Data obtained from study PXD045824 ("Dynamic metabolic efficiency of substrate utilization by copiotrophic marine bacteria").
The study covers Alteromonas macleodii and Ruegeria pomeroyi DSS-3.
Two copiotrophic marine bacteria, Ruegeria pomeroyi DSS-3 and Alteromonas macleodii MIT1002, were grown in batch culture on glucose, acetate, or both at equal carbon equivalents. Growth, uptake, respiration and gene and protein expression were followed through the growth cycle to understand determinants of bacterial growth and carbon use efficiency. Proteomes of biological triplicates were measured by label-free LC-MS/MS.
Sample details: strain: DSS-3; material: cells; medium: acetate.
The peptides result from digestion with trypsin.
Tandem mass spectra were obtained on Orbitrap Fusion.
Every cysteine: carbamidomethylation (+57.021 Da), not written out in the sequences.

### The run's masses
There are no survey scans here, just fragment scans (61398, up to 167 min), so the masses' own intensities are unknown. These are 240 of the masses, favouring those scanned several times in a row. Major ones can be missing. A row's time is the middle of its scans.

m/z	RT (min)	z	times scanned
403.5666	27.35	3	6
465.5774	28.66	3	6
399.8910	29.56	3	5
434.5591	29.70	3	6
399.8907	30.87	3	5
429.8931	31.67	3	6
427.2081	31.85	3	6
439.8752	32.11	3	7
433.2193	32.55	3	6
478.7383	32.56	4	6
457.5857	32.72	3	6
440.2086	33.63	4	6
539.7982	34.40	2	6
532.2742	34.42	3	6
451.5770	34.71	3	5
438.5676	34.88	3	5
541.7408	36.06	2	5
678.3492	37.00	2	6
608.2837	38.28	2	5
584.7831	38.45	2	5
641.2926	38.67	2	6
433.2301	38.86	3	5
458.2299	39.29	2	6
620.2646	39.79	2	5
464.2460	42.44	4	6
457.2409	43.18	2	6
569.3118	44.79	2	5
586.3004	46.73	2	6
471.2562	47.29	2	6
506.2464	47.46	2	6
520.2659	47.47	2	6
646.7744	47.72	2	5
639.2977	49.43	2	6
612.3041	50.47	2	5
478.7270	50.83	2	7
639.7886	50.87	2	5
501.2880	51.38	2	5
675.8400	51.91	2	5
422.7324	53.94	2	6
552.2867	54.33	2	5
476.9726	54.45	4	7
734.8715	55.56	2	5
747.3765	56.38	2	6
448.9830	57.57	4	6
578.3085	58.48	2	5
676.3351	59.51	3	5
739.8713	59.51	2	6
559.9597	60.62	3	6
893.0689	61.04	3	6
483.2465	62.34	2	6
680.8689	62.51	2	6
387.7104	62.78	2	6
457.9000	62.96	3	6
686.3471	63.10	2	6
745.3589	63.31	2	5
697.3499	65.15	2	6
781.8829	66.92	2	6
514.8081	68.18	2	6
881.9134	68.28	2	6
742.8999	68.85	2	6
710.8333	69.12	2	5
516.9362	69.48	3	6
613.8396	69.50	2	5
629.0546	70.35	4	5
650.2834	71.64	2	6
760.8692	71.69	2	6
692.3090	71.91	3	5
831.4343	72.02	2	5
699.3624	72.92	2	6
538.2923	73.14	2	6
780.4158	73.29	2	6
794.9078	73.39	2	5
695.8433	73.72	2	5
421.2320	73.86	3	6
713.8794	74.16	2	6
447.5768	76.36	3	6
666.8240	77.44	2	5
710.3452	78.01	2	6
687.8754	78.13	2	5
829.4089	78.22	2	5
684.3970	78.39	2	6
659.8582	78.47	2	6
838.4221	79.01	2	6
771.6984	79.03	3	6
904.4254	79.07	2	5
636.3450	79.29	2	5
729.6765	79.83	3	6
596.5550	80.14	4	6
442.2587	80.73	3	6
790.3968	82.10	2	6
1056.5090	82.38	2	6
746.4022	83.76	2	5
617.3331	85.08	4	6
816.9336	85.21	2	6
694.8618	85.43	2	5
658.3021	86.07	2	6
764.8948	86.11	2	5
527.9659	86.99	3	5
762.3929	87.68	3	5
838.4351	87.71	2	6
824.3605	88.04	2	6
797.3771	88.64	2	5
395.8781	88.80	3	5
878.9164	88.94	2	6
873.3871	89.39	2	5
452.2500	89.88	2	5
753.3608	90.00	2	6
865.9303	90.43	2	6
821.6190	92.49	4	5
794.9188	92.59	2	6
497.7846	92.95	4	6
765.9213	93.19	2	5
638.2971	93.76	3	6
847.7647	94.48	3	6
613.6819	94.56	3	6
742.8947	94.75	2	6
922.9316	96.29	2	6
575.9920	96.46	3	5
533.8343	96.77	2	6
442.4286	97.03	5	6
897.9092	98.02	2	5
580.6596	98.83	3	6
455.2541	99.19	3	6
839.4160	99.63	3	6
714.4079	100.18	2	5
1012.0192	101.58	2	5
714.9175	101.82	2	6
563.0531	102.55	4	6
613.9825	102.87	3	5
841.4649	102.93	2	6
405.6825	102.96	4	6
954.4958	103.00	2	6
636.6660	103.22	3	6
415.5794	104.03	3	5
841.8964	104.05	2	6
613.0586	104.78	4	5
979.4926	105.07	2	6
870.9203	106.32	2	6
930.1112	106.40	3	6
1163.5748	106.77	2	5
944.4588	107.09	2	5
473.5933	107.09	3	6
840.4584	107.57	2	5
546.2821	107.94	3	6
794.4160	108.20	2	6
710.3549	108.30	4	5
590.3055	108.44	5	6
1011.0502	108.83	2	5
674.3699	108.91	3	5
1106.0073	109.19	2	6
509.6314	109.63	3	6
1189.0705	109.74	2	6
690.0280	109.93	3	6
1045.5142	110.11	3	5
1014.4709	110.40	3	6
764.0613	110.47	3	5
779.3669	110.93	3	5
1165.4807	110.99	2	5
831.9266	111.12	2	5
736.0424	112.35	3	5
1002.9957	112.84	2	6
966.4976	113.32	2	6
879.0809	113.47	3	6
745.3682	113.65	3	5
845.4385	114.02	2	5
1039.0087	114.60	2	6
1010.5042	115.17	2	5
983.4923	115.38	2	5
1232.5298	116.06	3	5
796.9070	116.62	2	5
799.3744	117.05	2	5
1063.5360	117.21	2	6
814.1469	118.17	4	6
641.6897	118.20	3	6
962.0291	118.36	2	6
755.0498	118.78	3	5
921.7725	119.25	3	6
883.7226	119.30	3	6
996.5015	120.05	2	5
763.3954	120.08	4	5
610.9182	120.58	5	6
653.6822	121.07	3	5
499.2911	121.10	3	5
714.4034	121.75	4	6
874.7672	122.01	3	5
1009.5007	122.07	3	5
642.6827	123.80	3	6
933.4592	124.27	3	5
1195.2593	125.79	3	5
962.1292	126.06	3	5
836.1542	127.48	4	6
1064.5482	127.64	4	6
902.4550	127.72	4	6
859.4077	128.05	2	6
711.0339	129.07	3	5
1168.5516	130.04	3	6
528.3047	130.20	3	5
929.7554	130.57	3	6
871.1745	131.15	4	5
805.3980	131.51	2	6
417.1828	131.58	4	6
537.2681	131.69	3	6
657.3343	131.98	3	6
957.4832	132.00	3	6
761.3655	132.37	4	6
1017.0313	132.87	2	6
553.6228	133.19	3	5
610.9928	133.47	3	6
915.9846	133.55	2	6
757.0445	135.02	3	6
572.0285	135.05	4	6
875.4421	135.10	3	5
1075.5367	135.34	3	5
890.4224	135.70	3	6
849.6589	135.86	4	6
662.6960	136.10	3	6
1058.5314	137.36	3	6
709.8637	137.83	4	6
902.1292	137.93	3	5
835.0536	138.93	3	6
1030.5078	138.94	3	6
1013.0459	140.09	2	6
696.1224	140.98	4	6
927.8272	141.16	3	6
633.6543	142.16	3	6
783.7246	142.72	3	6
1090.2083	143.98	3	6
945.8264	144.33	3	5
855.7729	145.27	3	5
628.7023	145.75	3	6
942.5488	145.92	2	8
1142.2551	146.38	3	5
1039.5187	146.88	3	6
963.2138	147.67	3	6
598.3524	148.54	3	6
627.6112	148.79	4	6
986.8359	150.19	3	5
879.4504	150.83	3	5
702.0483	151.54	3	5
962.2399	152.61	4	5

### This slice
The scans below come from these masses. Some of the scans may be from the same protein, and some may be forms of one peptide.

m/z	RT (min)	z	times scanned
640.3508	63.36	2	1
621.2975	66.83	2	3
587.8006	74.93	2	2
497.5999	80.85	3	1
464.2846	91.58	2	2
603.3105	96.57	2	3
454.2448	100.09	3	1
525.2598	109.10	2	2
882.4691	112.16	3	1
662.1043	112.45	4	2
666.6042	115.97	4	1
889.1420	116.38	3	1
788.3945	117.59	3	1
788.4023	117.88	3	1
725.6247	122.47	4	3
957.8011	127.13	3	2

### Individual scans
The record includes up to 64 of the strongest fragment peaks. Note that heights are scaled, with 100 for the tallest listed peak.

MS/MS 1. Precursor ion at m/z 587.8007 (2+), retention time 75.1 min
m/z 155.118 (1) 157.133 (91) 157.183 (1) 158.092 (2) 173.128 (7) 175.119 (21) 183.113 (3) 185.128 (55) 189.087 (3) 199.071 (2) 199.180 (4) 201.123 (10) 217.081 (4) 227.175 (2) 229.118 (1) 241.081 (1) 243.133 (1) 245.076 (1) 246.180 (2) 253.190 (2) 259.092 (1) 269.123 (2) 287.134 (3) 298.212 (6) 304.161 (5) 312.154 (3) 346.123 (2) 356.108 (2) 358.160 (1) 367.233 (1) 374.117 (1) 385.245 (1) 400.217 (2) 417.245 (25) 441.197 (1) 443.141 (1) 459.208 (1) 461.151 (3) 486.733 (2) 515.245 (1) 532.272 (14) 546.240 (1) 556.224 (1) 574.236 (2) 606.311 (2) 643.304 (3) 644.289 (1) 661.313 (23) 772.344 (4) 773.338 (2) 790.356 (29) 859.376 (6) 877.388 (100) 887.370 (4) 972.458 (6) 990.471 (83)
Annotation: a2+ (157.133), y1-NH3+ (158.092), internal LS-CO (173.128), y1+ (175.119), internal LS-H2O (183.113), b2+ (185.128), internal SE-CO (189.087), internal SE-H2O (199.071), internal IL-CO (199.180), internal LS (201.123), internal SE (217.081), internal IL (227.175), internal DL (229.118), internal EE-H2O (241.081), internal LE (243.133), internal ED (245.076), internal EE (259.092), y2-NH3+ (287.134), b3+ (298.212), y2+ (304.161), internal SEE (346.123), internal EED-H2O (356.108), internal EDL (358.160), b4-H2O+ (367.233), internal EED (374.117), b4+ (385.245), y3-NH3+ (400.217), y3+ (417.245), internal LSEE (459.208), internal SEED (461.151), y8-H2O++ (486.733), y4-NH3+ (515.245), y4+ (532.272), y5-H2O+ (643.304), y5-NH3+ (644.289), y5+ (661.313), y6-H2O+ (772.344), y6+ (790.356), y7-H2O+ (859.376), y7+ (877.388), y8-H2O+ (972.458), y8+ (990.471)
What it could be:
  AILSEEDLER - very high, 99%
Source protein: UDP-N-acetylmuramate--L-alanine ligase (murC, Q5LU62)

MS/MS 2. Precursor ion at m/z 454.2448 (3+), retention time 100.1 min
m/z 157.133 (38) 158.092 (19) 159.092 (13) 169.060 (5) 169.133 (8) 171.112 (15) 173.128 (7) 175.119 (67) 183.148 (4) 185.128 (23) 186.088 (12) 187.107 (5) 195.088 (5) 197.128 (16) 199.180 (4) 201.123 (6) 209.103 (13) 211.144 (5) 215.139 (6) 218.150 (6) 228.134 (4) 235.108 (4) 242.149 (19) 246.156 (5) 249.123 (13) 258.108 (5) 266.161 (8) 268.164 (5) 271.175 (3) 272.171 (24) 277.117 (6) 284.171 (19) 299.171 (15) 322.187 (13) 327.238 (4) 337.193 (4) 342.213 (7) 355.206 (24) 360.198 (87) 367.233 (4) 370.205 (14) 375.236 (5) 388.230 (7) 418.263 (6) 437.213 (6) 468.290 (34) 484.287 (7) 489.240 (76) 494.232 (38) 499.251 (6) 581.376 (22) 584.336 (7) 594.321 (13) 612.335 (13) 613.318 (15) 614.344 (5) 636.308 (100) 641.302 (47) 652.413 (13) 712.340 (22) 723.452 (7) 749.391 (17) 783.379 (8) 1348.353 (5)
Annotation: a2+ (157.133), y1-NH3+ (158.092), internal GL (171.112), y1+ (175.119), b2+ (185.128), internal GQ (186.088), internal GLG (228.134), b3+ (242.149), internal FE-CO (249.123), internal GAE (258.108), internal FE (277.117), internal AGLG (299.171), y3+ (360.198), y4+ (489.240), a7+ (584.336), b7-H2O+ (594.321), b7+ (612.335), y5+ (636.308), y6+ (749.391)
What it could be:
  LAGLGAEIFEGQR - very high, 99%
Source protein: UDP-N-acetylmuramate--L-alanine ligase (murC, Q5LU62)

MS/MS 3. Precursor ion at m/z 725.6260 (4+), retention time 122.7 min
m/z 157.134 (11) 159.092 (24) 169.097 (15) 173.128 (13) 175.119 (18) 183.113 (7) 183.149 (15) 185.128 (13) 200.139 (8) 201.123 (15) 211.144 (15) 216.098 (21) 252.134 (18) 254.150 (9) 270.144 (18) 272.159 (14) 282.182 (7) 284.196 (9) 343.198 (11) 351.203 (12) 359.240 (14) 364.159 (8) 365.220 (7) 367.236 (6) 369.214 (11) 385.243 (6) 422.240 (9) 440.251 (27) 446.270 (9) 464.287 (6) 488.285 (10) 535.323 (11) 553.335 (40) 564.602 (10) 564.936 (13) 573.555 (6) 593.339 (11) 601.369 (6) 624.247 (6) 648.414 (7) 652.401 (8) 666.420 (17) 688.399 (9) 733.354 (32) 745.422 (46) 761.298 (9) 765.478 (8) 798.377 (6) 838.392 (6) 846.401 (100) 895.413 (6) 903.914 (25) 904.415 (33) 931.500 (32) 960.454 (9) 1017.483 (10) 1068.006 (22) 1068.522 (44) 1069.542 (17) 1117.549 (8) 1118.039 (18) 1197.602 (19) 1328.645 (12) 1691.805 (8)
Annotation: internal AI-CO (157.134), W immonium (159.092), internal PA (169.097), internal TV-CO (173.128), y1+ (175.119), internal TV-H2O (183.113), a2+ (183.149), internal AI (185.128), internal TV (201.123), b2+ (211.144), internal TN (216.098), internal PAT-H2O (252.134), internal ATV-H2O (254.150), internal PAT (270.144), internal ATV (272.159), b3+ (282.182), internal VAI (284.196), internal ATVA (343.198), y3+ (359.240), internal PEH (364.159), b4-H2O+ (365.220), internal PATV (369.214), internal TVAI (385.243), internal PATVA (440.251), b5-H2O+ (464.287), y4+ (488.285), b6-H2O+ (535.323), b6+ (553.335), y14+++ (564.602), y14+++ M+1 (564.936), y5+ (601.369), internal PEHME (624.247), b7-H2O+ (648.414), b7+ (666.420), y6+ (688.399), y12++ (733.354), y7+ (745.422), b8+ (765.478), y14++ (846.401), y15-NH3++ (895.413), y15++ (903.914), y15++ M+1 (904.415), y8+ (931.500), y16++ (960.454), y17++ (1017.483), y18++ (1068.006), y19++ (1117.549), y10+ (1197.602), y11+ (1328.645), y14+ (1691.805)
What it could be:
  LPATVAIVTNIDPEHMEHWGSIEALR - very high, 99%
Source protein: UDP-N-acetylmuramate--L-alanine ligase (murC, Q5LU62)

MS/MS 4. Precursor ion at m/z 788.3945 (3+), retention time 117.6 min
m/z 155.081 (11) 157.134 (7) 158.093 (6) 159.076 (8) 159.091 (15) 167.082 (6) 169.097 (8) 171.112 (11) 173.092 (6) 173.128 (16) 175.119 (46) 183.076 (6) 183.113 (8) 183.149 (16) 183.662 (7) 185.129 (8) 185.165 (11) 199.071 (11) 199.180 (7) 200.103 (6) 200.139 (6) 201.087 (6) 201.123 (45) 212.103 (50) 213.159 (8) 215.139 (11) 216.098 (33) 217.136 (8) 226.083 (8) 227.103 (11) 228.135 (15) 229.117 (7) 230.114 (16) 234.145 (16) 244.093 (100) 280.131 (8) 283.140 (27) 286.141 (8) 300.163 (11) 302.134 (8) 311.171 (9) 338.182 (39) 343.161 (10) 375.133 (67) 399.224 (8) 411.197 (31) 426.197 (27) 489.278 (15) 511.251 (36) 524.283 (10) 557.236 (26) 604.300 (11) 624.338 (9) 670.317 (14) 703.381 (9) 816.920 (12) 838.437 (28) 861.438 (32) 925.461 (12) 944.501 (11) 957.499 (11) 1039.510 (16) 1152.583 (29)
Annotation: a2+ (216.098), b2-H2O+ (226.083), y2+ (234.145), b2+ (244.093), internal PNA (283.140), internal SDV (302.134), b3+ (375.133), internal PNAQ (411.197), y4+ (511.251), internal PNAQL (524.283), b5-H2O+ (557.236), y5+ (624.338), b6-H2O+ (670.317), y7+ (838.437), y8+ (925.461), y9+ (1039.510), y10+ (1152.583)
What it could be:
  NEMISIPNAQLLNSDVINYSK - high, 90%
Source protein: Small-conductance mechanosensitive channel (SPO2323, Q5LR09)

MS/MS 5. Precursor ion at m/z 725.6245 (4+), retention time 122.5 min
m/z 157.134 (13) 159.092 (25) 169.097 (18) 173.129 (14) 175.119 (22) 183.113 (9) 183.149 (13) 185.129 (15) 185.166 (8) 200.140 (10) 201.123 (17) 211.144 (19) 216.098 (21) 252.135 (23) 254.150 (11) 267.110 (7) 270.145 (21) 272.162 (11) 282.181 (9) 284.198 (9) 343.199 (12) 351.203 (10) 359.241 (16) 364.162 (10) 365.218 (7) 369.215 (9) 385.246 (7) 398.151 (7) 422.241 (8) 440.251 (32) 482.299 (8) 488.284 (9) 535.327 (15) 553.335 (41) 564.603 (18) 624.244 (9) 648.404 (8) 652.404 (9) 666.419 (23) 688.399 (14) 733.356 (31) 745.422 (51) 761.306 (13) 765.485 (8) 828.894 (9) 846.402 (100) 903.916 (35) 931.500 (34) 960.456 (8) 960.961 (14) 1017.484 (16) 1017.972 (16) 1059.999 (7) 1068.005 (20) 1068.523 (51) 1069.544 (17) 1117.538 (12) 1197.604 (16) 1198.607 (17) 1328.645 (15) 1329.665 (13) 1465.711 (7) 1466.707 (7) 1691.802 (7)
Same precursor as scan 3 and at about the same time. Recurring here: that scan's y14+, y14++, y14+++, y15++, y16++, y17++, y18++ and y19++.
Annotation: internal AI-CO (157.134), W immonium (159.092), internal PA (169.097), internal TV-CO (173.129), y1+ (175.119), internal TV-H2O (183.113), a2+ (183.149), internal AI (185.129), internal TV (201.123), b2+ (211.144), internal TN (216.098), internal PAT-H2O (252.135), internal ATV-H2O (254.150), internal EH (267.110), internal PAT (270.145), internal ATV (272.162), b3+ (282.181), internal VAI (284.198), internal ATVA (343.199), y3+ (359.241), internal PEH (364.162), b4-H2O+ (365.218), internal PATV (369.215), internal TVAI (385.246), internal EHM (398.151), internal PATVA (440.251), b5+ (482.299), y4+ (488.284), b6-H2O+ (535.327), b6+ (553.335), y14+++ (564.603), internal PEHME (624.244), b7-H2O+ (648.404), b7+ (666.419), y6+ (688.399), y12++ (733.356), y7+ (745.422), internal PEHMEH (761.306), b8+ (765.485), y14++ (846.402), y15++ (903.916), y8+ (931.500), y16++ (960.456), y16++ M+1 (960.961), y17++ (1017.484), y18++ (1068.005), y19++ (1117.538), y10+ (1197.604), y10+ M+1 (1198.607), y11+ (1328.645), y12+ (1465.711), y12+ M+1 (1466.707), y14+ (1691.802)
What it could be:
  LPATVAIVTNIDPEHMEHWGSIEALR - very high, 99%
Source protein: UDP-N-acetylmuramate--L-alanine ligase (murC, Q5LU62)

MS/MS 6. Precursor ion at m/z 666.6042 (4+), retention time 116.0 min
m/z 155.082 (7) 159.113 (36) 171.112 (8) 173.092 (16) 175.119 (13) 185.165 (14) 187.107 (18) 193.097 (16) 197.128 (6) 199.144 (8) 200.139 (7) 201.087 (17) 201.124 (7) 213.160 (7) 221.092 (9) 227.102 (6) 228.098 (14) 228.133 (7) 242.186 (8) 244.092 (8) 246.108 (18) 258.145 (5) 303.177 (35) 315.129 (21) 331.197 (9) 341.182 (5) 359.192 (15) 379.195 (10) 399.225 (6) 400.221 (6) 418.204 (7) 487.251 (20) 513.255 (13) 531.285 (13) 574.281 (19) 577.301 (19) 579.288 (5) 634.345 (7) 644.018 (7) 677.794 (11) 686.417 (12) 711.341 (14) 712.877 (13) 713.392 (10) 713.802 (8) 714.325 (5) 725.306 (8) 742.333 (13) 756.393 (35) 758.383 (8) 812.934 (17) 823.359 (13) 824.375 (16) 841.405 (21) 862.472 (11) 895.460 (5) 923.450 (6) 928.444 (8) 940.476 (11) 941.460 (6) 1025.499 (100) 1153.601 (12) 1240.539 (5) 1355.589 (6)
Annotation: internal PG (155.082), internal AV (171.112), a2+ (173.092), y1+ (175.119), internal VI-CO (185.165), internal VV (199.144), internal NL-CO (200.139), b2+ (201.087), internal IS (201.124), internal VI (213.160), internal PE (227.102), internal SSA-H2O (228.098), internal NL (228.133), internal IK (242.186), internal EN (244.092), internal SSA (246.108), y3+ (303.177), b3+ (315.129), internal ISSA (359.192), y7++ (379.195), y4+ (418.204), y10++ (513.255), y5+ (531.285), y11++ (577.301), y14++ (712.877), b8-NH3+ (725.306), b8+ (742.333), y15++ (756.393), y16++ (812.934), b9-NH3+ (824.375), b9+ (841.405), y17++ (862.472), b10-NH3+ (923.450), y9+ (928.444), b10+ (940.476), y10+ (1025.499), y11+ (1153.601)
What it could be:
  AENLDGAAVVVISSAIKPGNPELDGAR - very high, 99%
Source protein: UDP-N-acetylmuramate--L-alanine ligase (murC, Q5LU62)
Likely also present: SVLGLDSMLVGYANDDDAIHSPNEK (4+, m/z 665.82): b2+ (187.107), y4+ (487.251), y5+ (574.281), y6+ (711.341), y8+ (895.460), y11+ (1240.539)

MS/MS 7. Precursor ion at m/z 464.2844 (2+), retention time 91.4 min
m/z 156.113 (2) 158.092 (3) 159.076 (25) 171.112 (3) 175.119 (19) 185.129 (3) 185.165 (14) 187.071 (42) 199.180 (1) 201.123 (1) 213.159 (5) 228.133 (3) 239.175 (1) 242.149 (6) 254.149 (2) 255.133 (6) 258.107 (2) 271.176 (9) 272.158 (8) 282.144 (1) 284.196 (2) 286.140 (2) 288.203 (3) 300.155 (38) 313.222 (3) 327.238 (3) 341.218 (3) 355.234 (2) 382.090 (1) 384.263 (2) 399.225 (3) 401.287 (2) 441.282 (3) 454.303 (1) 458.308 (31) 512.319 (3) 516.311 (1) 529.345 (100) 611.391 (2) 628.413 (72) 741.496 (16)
Annotation: y1-NH3+ (158.092), a2+ (159.076), internal VA (171.112), y1+ (175.119), internal AL (185.129), internal LV-CO (185.165), b2+ (187.071), internal LV (213.159), internal VAG (228.133), internal AGL (242.149), y2-NH3+ (271.176), a3+ (272.158), b3-H2O+ (282.144), internal ALV (284.196), y2+ (288.203), b3+ (300.155), internal LVAG (341.218), internal ALVA (355.234), y3-NH3+ (384.263), b4+ (399.225), y3+ (401.287), y4-NH3+ (441.282), y4+ (458.308), y5-NH3+ (512.319), y5+ (529.345), y6-NH3+ (611.391), y6+ (628.413), y7+ (741.496)
What it could be:
  DALVAGLIR - very high, 99%
Source protein: UDP-N-acetylmuramate--L-alanine ligase (murC, Q5LU62)

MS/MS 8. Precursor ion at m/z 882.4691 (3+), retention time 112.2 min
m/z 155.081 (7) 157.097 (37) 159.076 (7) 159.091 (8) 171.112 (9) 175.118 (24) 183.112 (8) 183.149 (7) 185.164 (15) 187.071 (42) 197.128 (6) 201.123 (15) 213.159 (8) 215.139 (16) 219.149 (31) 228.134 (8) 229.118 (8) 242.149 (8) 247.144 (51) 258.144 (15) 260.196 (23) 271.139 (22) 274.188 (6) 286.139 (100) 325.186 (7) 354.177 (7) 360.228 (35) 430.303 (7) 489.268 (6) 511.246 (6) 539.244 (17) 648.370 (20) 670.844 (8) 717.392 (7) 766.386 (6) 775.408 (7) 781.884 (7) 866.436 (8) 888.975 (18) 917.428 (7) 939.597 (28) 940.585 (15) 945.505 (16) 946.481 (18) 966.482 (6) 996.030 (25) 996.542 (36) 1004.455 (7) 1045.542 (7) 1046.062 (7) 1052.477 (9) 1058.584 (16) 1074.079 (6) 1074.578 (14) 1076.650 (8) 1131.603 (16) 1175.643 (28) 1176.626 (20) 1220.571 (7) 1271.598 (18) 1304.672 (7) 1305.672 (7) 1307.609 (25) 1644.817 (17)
Annotation: b2+ (157.097), internal AAV (242.149), a3+ (258.144), y2+ (260.196), internal VNG (271.139), b3+ (286.139), y4+ (430.303), b6-NH3+ (539.244), y13++ (717.392), y16++ (888.975), y9+ (939.597), y17++ (945.505), y18++ (996.030), y20++ (1074.079), y20++ M+1 (1074.578), y10+ (1076.650)
What it could be:
  VGEVNGVTIIDDYGHHPVEIAAVLK - high, 90%
Source protein: UDP-N-acetylmuramate--L-alanine ligase (murC, Q5LU62)

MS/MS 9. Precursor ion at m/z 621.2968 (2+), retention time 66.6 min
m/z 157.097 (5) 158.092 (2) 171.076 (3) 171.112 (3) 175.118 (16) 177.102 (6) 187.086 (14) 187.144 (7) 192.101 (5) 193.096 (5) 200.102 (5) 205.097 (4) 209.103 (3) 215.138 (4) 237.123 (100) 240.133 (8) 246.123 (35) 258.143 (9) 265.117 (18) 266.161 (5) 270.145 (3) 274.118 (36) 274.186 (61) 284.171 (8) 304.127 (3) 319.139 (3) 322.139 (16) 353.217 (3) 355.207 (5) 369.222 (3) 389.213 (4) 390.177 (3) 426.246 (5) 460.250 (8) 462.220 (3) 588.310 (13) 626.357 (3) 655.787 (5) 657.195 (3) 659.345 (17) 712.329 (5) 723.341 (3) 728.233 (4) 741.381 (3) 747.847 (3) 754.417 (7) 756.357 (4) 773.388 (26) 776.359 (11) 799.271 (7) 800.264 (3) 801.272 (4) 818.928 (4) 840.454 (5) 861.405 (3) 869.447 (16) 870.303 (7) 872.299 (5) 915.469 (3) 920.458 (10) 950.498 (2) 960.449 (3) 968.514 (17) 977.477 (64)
Annotation: y1-NH3+ (158.092), y1+ (175.118), internal GF-CO (177.102), internal AQ (200.102), internal GF (205.097), a2+ (237.123), b2+ (265.117), y2+ (274.186), b3-H2O+ (304.127), internal GFN (319.139), b3+ (322.139), y3+ (389.213), internal GFNA (390.177), y4+ (460.250), y5+ (588.310), y6+ (659.345), y7-NH3+ (756.357), y7+ (773.388), y8+ (920.458), y9-NH3+ (960.449), y9+ (977.477)
What it could be:
  TYGFNAQADVR - very high, 99%
Source protein: UDP-N-acetylmuramate--L-alanine ligase (murC, Q5LU62)

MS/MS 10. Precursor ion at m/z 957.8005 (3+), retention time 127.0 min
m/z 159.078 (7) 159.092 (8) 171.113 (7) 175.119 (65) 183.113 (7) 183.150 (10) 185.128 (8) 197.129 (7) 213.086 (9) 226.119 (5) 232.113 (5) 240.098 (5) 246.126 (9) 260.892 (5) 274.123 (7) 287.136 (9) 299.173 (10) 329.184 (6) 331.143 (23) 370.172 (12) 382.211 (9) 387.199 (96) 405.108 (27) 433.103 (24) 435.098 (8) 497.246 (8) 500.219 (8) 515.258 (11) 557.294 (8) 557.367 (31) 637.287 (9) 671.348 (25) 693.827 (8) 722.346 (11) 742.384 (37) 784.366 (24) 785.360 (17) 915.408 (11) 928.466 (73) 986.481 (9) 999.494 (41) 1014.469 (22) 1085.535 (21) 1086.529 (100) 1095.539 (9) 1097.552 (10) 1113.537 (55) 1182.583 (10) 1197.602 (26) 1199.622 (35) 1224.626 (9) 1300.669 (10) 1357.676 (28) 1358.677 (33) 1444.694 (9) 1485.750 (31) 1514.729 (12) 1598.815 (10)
Annotation: internal GT (159.078), W immonium (159.092), internal LG (171.113), y1+ (175.119), internal PD (213.086), b2-H2O+ (240.098), internal CL-CO (246.126), internal CL (274.123), internal GAGT (287.136), internal LGAG (299.173), internal CLG (331.143), y3-NH3+ (370.172), internal NGLP (382.211), y3+ (387.199), b4-H2O+ (497.246), internal PGDMV (500.219), b4+ (515.258), b11++ (637.287), y6+ (671.348), b12++ (693.827), b13++ (722.346), y7+ (742.384), b7+ (784.366), b8+ (915.408), y8+ (928.466), a9+ (986.481), y9+ (999.494), b9+ (1014.469), a10+ (1085.535), y10+ (1086.529), b10-H2O+ (1095.539), b10+ (1113.537), y11-NH3+ (1182.583), y11+ (1199.622), y12+ (1300.669), y13+ (1357.676), y13+ M+1 (1358.677), y15+ (1485.750), b14+ (1514.729), y16+ (1598.815)
What it could be:
  EQTRPGDMVVCLGAGTISAWANGLPDR - very high, 99%
Source protein: UDP-N-acetylmuramate--L-alanine ligase (murC, Q5LU62)

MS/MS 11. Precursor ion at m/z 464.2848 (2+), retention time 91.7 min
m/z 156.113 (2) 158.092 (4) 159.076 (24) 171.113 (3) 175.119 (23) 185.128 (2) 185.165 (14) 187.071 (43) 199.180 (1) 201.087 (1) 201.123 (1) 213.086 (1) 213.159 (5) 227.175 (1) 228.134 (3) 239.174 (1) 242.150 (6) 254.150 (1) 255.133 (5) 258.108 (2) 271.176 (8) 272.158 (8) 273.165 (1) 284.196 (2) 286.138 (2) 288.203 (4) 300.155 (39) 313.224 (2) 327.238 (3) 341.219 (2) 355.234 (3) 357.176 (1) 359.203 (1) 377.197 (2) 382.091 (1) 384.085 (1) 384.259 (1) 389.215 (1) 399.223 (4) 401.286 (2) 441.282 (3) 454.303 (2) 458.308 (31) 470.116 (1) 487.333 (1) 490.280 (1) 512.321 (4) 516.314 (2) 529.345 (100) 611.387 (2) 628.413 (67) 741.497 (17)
Same precursor as scan 7 and at about the same time. Shared peaks include that scan's b4+, y1+, y2+, y3+, y4+, y5+, y6+ and y7+.
Annotation: y1-NH3+ (158.092), a2+ (159.076), internal VA (171.113), y1+ (175.119), internal AL (185.128), internal LV-CO (185.165), b2+ (187.071), internal LI-CO (199.180), internal LV (213.159), internal LI (227.175), internal VAG (228.134), internal AGL (242.150), y2-NH3+ (271.176), a3+ (272.158), internal ALV (284.196), y2+ (288.203), b3+ (300.155), internal LVAG (341.219), internal ALVA (355.234), y3-NH3+ (384.259), b4+ (399.223), y3+ (401.286), y4-NH3+ (441.282), y4+ (458.308), y5-NH3+ (512.321), y5+ (529.345), y6-NH3+ (611.387), y6+ (628.413), y7+ (741.497)
What it could be:
  DALVAGLIR - very high, 99%
Source protein: UDP-N-acetylmuramate--L-alanine ligase (murC, Q5LU62)

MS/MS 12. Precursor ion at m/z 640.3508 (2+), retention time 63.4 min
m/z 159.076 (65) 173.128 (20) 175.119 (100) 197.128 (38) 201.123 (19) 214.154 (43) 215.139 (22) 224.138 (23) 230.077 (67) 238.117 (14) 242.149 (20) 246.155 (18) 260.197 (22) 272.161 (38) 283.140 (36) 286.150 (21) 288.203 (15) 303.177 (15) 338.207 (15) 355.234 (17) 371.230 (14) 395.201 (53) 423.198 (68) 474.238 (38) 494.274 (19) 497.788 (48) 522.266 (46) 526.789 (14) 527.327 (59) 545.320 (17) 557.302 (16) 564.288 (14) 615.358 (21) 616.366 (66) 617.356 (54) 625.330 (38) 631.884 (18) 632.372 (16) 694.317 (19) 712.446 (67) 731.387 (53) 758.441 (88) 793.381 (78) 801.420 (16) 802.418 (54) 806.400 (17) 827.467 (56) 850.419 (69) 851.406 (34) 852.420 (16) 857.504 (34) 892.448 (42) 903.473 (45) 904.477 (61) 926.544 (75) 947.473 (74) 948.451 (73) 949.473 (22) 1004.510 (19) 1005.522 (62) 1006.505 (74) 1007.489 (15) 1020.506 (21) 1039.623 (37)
Annotation: y2+ (260.197), y3-NH3+ (371.230), a4+ (395.201), b4+ (423.198), a5+ (494.274), y9++ (497.788), b5+ (522.266), b7+ (694.317), y7+ (758.441), b8+ (793.381), y8+ (857.504), b9+ (892.448), b10+ (1020.506)
What it could be:
  VGEHVGDVVQIK - very high, 99%
Source protein: Small-conductance mechanosensitive channel (SPO2323, Q5LR09)
Likely also present: QLIVDGKPVVGR (2+, m/z 640.89): y1+ (175.119), b2+ (242.149), b3+ (355.234), y5+ (527.327), y7+ (712.446), y8+ (827.467), y9+ (926.544), y10+ (1039.623)

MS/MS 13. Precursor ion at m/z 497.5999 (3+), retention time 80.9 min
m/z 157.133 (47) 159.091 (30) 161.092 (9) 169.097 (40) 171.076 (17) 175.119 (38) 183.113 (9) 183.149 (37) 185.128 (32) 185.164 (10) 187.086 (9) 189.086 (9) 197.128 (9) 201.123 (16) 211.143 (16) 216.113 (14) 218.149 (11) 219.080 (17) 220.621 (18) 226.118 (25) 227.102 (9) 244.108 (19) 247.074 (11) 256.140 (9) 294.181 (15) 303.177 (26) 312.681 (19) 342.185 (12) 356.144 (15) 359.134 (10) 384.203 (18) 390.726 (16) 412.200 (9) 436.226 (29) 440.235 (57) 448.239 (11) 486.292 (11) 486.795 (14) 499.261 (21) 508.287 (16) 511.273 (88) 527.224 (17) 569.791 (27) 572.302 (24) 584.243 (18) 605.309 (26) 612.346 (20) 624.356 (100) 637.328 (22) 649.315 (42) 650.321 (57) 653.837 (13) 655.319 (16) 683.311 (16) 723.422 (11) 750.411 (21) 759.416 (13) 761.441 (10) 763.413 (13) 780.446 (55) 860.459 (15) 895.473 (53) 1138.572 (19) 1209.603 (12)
Annotation: a2+ (157.133), W immonium (159.091), internal AP (169.097), y1+ (175.119), b2+ (185.128), internal GW-CO (216.113), y3++ (220.621), internal PAG (226.118), internal GW (244.108), y4++ (256.140), y2+ (303.177), y5++ (312.681), internal GWD (359.134), y7++ (390.726), internal PAGW (412.200), y12+++ (436.226), y3+ (440.235), y8++ (448.239), y4+ (511.273), internal PAGWD (527.224), y10++ (569.791), internal PAGWDG (584.243), y11++ (605.309), y5+ (624.356), b13-NH3++ (650.321), y12++ (653.837), y6+ (723.422), y7-NH3+ (763.413), y7+ (780.446), y8+ (895.473), y10+ (1138.572), y11+ (1209.603)
What it could be:
  IAPAGWDGVLAHQR - very high, 99%
Source protein: Small-conductance mechanosensitive channel (SPO2323, Q5LR09)

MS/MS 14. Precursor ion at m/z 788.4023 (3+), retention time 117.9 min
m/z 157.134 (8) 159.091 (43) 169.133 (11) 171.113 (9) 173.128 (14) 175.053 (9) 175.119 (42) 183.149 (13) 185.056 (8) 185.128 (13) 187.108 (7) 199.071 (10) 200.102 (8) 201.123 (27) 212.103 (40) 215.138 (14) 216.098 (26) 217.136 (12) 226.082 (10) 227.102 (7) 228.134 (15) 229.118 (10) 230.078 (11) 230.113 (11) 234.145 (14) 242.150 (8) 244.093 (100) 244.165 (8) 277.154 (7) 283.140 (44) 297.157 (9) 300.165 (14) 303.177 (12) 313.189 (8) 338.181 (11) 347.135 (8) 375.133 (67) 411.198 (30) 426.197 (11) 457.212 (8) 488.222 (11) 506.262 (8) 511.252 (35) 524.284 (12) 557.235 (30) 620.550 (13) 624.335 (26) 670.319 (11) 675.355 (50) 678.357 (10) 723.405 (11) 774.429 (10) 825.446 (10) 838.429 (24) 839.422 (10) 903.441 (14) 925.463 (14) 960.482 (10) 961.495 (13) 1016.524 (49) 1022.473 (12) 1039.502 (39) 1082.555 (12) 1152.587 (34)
The same precursor as scan 4 and at about the same time. Shared peaks include scan 4's b3+, y2+, y4+, y5+, y7+, y8+, y9+ and y10+.
Annotation: internal IS-CO (173.128), internal AQ (200.102), internal IS (201.123), internal PN (212.103), a2+ (216.098), b2-H2O+ (226.082), internal LN (228.134), y2+ (234.145), internal QL (242.150), b2+ (244.093), internal PNA (283.140), internal AQL (313.189), a3+ (347.135), b3+ (375.133), internal PNAQ (411.198), b4+ (488.222), y4+ (511.252), internal PNAQL (524.284), b5-H2O+ (557.235), y5+ (624.335), b6-H2O+ (670.319), y6+ (723.405), y7+ (838.429), y8+ (925.463), y9-NH3+ (1022.473), y9+ (1039.502), y10+ (1152.587)
What it could be:
  NEMISIPNAQLLNSDVINYSK - very high, 99%
Source protein: Small-conductance mechanosensitive channel (SPO2323, Q5LR09)

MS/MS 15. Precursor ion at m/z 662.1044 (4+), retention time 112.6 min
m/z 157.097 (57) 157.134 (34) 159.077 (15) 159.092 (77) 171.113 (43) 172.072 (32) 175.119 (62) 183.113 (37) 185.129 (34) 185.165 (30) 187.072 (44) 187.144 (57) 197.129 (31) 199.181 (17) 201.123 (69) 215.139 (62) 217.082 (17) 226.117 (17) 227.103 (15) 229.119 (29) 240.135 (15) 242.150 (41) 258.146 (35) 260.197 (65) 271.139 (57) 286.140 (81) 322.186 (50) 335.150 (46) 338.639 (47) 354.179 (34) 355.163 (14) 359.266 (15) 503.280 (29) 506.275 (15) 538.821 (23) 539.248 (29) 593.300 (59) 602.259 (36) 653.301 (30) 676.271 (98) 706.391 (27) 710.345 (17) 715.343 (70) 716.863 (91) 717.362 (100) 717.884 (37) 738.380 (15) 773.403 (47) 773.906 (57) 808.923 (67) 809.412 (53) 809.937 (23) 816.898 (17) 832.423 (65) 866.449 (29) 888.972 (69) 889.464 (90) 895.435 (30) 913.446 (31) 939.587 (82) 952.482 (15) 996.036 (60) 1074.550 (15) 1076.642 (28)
Same neutral mass as scan 8, at another charge and at about the same time. Recurring here: that scan's b2+, b3+, y2+, y9+, y10+, y16++ and y18++.
Annotation: b2+ (157.097), internal AAV (242.150), a3+ (258.146), y2+ (260.197), internal VNG (271.139), b3+ (286.140), y3+ (359.266), y10++ (538.821), b6-NH3+ (539.248), b8-H2O+ (738.380), y15++ (832.423), y16++ (888.972), y9+ (939.587), y18++ (996.036), y10+ (1076.642)
What it could be:
  VGEVNGVTIIDDYGHHPVEIAAVLK - high, 90%
Source protein: UDP-N-acetylmuramate--L-alanine ligase (murC, Q5LU62)

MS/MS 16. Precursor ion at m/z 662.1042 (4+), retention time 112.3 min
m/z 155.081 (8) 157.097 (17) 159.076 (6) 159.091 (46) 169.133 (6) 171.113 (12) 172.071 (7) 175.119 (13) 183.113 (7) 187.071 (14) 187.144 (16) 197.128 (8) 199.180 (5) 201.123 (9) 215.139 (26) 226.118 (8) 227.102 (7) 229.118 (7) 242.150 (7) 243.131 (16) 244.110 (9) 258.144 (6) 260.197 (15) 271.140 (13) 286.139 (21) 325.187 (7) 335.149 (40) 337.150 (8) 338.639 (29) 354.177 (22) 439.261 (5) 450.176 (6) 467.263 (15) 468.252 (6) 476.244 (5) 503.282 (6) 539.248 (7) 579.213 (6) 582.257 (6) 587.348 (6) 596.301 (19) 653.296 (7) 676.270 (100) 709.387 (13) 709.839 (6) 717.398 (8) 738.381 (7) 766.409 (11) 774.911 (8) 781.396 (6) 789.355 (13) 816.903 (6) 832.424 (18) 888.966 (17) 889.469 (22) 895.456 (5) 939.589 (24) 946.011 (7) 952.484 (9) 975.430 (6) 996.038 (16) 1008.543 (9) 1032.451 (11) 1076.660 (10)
The same precursor as scan 15 and at about the same time. Shared peaks include scan 15's b2+, b3+, y2+, y9+, y15++, y16++ and y18++.
Annotation: b2+ (157.097), internal AAV (242.150), a3+ (258.144), y2+ (260.197), internal VNG (271.140), b3+ (286.139), b6-NH3+ (539.248), y13++ (717.398), b8-H2O+ (738.381), y14++ (774.911), y15++ (832.424), y16++ (888.966), y16++ M+1 (889.469), y9+ (939.589), y18++ (996.038)
What it could be:
  VGEVNGVTIIDDYGHHPVEIAAVLK - high, 90%
Source protein: UDP-N-acetylmuramate--L-alanine ligase (murC, Q5LU62)
Likely also present: LEPGAQIEIGWLPEDCR (3+, m/z 661.66): y1+ (175.119), y2+ (335.149), y3+ (450.176), b6+ (596.301), y5+ (676.270), b7+ (709.387), y6+ (789.355), y7+ (975.430), b10+ (1008.543), y8+ (1032.451)

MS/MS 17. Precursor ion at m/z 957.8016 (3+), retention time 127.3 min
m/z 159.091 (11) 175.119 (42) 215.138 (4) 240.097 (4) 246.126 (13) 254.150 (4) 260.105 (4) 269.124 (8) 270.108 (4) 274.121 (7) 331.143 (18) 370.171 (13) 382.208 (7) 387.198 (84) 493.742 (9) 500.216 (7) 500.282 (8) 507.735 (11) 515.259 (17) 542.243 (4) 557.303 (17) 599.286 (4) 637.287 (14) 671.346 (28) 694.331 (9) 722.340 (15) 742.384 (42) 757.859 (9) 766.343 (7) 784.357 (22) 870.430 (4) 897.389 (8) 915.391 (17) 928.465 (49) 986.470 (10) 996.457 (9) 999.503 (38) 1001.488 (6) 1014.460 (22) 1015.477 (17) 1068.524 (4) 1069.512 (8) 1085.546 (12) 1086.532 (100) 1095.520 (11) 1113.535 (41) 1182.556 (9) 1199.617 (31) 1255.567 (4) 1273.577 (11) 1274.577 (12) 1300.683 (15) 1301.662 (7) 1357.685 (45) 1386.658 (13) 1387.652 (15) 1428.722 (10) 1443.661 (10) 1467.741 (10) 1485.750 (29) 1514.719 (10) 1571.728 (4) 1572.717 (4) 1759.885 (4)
Same precursor as scan 10 and at about the same time. Recurring here: scan 10's y6+, y7+, y8+, y9+, y10+, y11+, y13+ and y15+.
Annotation: W immonium (159.091), y1+ (175.119), internal TI (215.138), b2-H2O+ (240.097), internal CL-CO (246.126), internal VC (260.105), internal PGD (270.108), internal CL (274.121), internal CLG (331.143), y3-NH3+ (370.171), internal NGLP (382.208), y3+ (387.198), internal PGDMV (500.216), y4+ (500.282), b9++ (507.735), b4+ (515.259), y5+ (557.303), internal PGDMVV (599.286), b11++ (637.287), y6+ (671.346), b13++ (722.340), y7+ (742.384), b14++ (757.859), b7-H2O+ (766.343), b7+ (784.357), b8-H2O+ (897.389), b8+ (915.391), y8+ (928.465), a9+ (986.470), b9-H2O+ (996.457), y9+ (999.503), b9+ (1014.460), y10-H2O+ (1068.524), y10-NH3+ (1069.512), a10+ (1085.546), y10+ (1086.532), b10-H2O+ (1095.520), b10+ (1113.535), y11+ (1199.617), b11-H2O+ (1255.567), b11+ (1273.577), b11+ M+1 (1274.577), y13+ (1357.685), b12+ (1386.658), b12+ M+1 (1387.652), y14+ (1428.722), b13+ (1443.661), y15-H2O+ (1467.741), y15+ (1485.750), b14+ (1514.719), b15+ (1571.728)
What it could be:
  EQTRPGDMVVCLGAGTISAWANGLPDR - very high, 99%
Source protein: UDP-N-acetylmuramate--L-alanine ligase (murC, Q5LU62)

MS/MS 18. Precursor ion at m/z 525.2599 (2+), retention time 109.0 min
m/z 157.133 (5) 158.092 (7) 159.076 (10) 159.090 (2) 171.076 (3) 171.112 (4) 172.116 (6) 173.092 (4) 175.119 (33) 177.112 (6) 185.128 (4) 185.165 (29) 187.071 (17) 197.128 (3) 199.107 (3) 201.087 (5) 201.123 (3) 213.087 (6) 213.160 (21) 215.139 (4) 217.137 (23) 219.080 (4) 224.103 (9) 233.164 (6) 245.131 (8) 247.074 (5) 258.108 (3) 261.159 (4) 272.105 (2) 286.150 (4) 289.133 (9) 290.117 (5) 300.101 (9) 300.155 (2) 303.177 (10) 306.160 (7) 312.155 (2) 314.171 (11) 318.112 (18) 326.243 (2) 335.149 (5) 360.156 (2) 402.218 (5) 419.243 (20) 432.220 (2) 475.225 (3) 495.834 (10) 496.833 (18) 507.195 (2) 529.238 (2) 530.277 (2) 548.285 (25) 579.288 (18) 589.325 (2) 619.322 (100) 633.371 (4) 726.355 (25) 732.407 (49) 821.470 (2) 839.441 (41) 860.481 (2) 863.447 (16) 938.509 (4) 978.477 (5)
Annotation: internal LA-CO (157.133), y1-NH3+ (158.092), a2+ (159.076), internal AE-CO (173.092), y1+ (175.119), internal LA (185.128), b2+ (187.071), internal AE (201.087), internal ML-CO (217.137), internal DM-CO (219.080), internal ML (245.131), internal DM (247.074), y2-NH3+ (289.133), a3+ (290.117), b3-H2O+ (300.101), y2+ (306.160), internal LAE (314.171), b3+ (318.112), internal DML (360.156), y3-NH3+ (402.218), y3+ (419.243), y4-H2O+ (530.277), y4+ (548.285), y5+ (619.322), b7-H2O+ (726.355), y6+ (732.407), y7+ (863.447), y8+ (978.477)
What it could be:
  ADMLAELMR - very high, 99%
Source protein: UDP-N-acetylmuramate--L-alanine ligase (murC, Q5LU62)

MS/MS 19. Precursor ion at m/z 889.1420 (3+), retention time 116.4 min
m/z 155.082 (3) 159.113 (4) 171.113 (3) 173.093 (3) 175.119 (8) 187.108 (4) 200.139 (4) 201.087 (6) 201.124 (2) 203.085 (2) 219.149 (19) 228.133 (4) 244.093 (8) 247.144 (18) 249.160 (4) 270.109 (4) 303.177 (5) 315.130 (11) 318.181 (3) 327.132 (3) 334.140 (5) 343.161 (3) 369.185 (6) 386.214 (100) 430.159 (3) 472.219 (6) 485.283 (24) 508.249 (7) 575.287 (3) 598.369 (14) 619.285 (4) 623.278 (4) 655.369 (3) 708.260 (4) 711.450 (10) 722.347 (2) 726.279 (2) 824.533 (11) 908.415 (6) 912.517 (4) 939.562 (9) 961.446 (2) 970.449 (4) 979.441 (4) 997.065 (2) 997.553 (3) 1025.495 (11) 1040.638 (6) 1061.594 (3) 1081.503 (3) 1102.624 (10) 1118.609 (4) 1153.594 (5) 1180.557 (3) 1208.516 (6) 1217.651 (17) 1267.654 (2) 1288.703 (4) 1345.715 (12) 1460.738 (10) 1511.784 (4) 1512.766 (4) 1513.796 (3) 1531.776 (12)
Annotation: a2+ (173.093), y1+ (175.119), b2+ (201.087), y3+ (303.177), b3+ (315.130), y20++ (997.065), y10+ (1025.495), y23++ (1118.609), y11+ (1153.594), y15+ (1511.784)
What it could be:
  AENLDGAAVVVISSAIKPGNPELDGAR with an M+2 precursor - high, 90%
Source protein: UDP-N-acetylmuramate--L-alanine ligase (murC, Q5LU62)

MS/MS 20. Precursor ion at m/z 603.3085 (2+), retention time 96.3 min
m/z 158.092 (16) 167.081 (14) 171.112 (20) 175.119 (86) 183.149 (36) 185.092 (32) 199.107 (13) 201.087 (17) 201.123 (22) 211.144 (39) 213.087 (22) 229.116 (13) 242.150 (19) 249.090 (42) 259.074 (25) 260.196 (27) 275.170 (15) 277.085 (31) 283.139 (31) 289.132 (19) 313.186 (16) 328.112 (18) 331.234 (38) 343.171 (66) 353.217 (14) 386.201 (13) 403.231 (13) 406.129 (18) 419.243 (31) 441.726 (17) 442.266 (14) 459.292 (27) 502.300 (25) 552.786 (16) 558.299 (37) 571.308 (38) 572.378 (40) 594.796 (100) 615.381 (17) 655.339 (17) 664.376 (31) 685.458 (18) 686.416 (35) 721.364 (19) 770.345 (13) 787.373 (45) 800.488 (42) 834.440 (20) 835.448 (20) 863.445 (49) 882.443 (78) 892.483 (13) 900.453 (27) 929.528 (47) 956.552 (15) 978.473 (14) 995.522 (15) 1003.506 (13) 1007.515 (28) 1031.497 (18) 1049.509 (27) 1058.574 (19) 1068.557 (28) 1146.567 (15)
Against scan 18, the neutral mass is about 156.10 Da heavier. Recurring here: that scan's y1+, y3+, y7+ and y8+. Shifted by that mass: that scan's b2+ to 343.171 (b3+ here).
Annotation: y1-NH3+ (158.092), y1+ (175.119), y2-NH3+ (289.132), b3+ (343.171), y3+ (419.243), b8-H2O++ (441.726), p-NH3++ (594.796), b7-NH3+ (770.345), b7+ (787.373), y7+ (863.445), b8-H2O+ (882.443), b8+ (900.453), y8+ (978.473), a9+ (1003.506), b9+ (1031.497), y9+ (1049.509)
What it could be:
  RADMLAELMR - very high, 99%
Source protein: UDP-N-acetylmuramate--L-alanine ligase (murC, Q5LU62)

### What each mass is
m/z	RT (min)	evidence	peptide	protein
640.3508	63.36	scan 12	VGEHVGDVVQIK	Small-conductance mechanosensitive channel (Q5LR09)
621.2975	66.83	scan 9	TYGFNAQADVR	murC
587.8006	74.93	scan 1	AILSEEDLER	murC
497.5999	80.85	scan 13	IAPAGWDGVLAHQR	Small-conductance mechanosensitive channel (Q5LR09)
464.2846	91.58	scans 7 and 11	DALVAGLIR	murC
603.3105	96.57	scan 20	RADMLAELMR	murC
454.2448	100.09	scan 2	LAGLGAEIFEGQR	murC
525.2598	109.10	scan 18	ADMLAELMR	murC
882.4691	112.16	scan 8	VGEVNGVTIIDDYGHHPVEIAAVLK	murC
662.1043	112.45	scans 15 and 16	VGEVNGVTIIDDYGHHPVEIAAVLK	murC
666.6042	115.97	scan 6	AENLDGAAVVVISSAIKPGNPELDGAR	murC
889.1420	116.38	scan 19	AENLDGAAVVVISSAIKPGNPELDGAR with an M+2 precursor	murC
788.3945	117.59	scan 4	NEMISIPNAQLLNSDVINYSK	Small-conductance mechanosensitive channel (Q5LR09)
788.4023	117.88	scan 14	NEMISIPNAQLLNSDVINYSK	Small-conductance mechanosensitive channel (Q5LR09)
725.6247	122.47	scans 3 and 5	LPATVAIVTNIDPEHMEHWGSIEALR	murC
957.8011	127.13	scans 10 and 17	EQTRPGDMVVCLGAGTISAWANGLPDR	murC

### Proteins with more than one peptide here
- Scans 1, 2, 3, 5, 6, 7, 8, 9, 10, 11, 15, 16, 17, 18, 19 and 20: 10 peptides of UDP-N-acetylmuramate--L-alanine ligase (murC, Q5LU62). These scans cover residues 52-91, 100-109, 177-202, 241-251, 325-349, 407-415, 423-432 and 436-462 of its 465 residues.
- Scans 4, 12, 13 and 14: 3 peptides of Small-conductance mechanosensitive channel (SPO2323, Q5LR09). These scans cover residues 374-385, 396-416 and 522-535 of its 538 residues.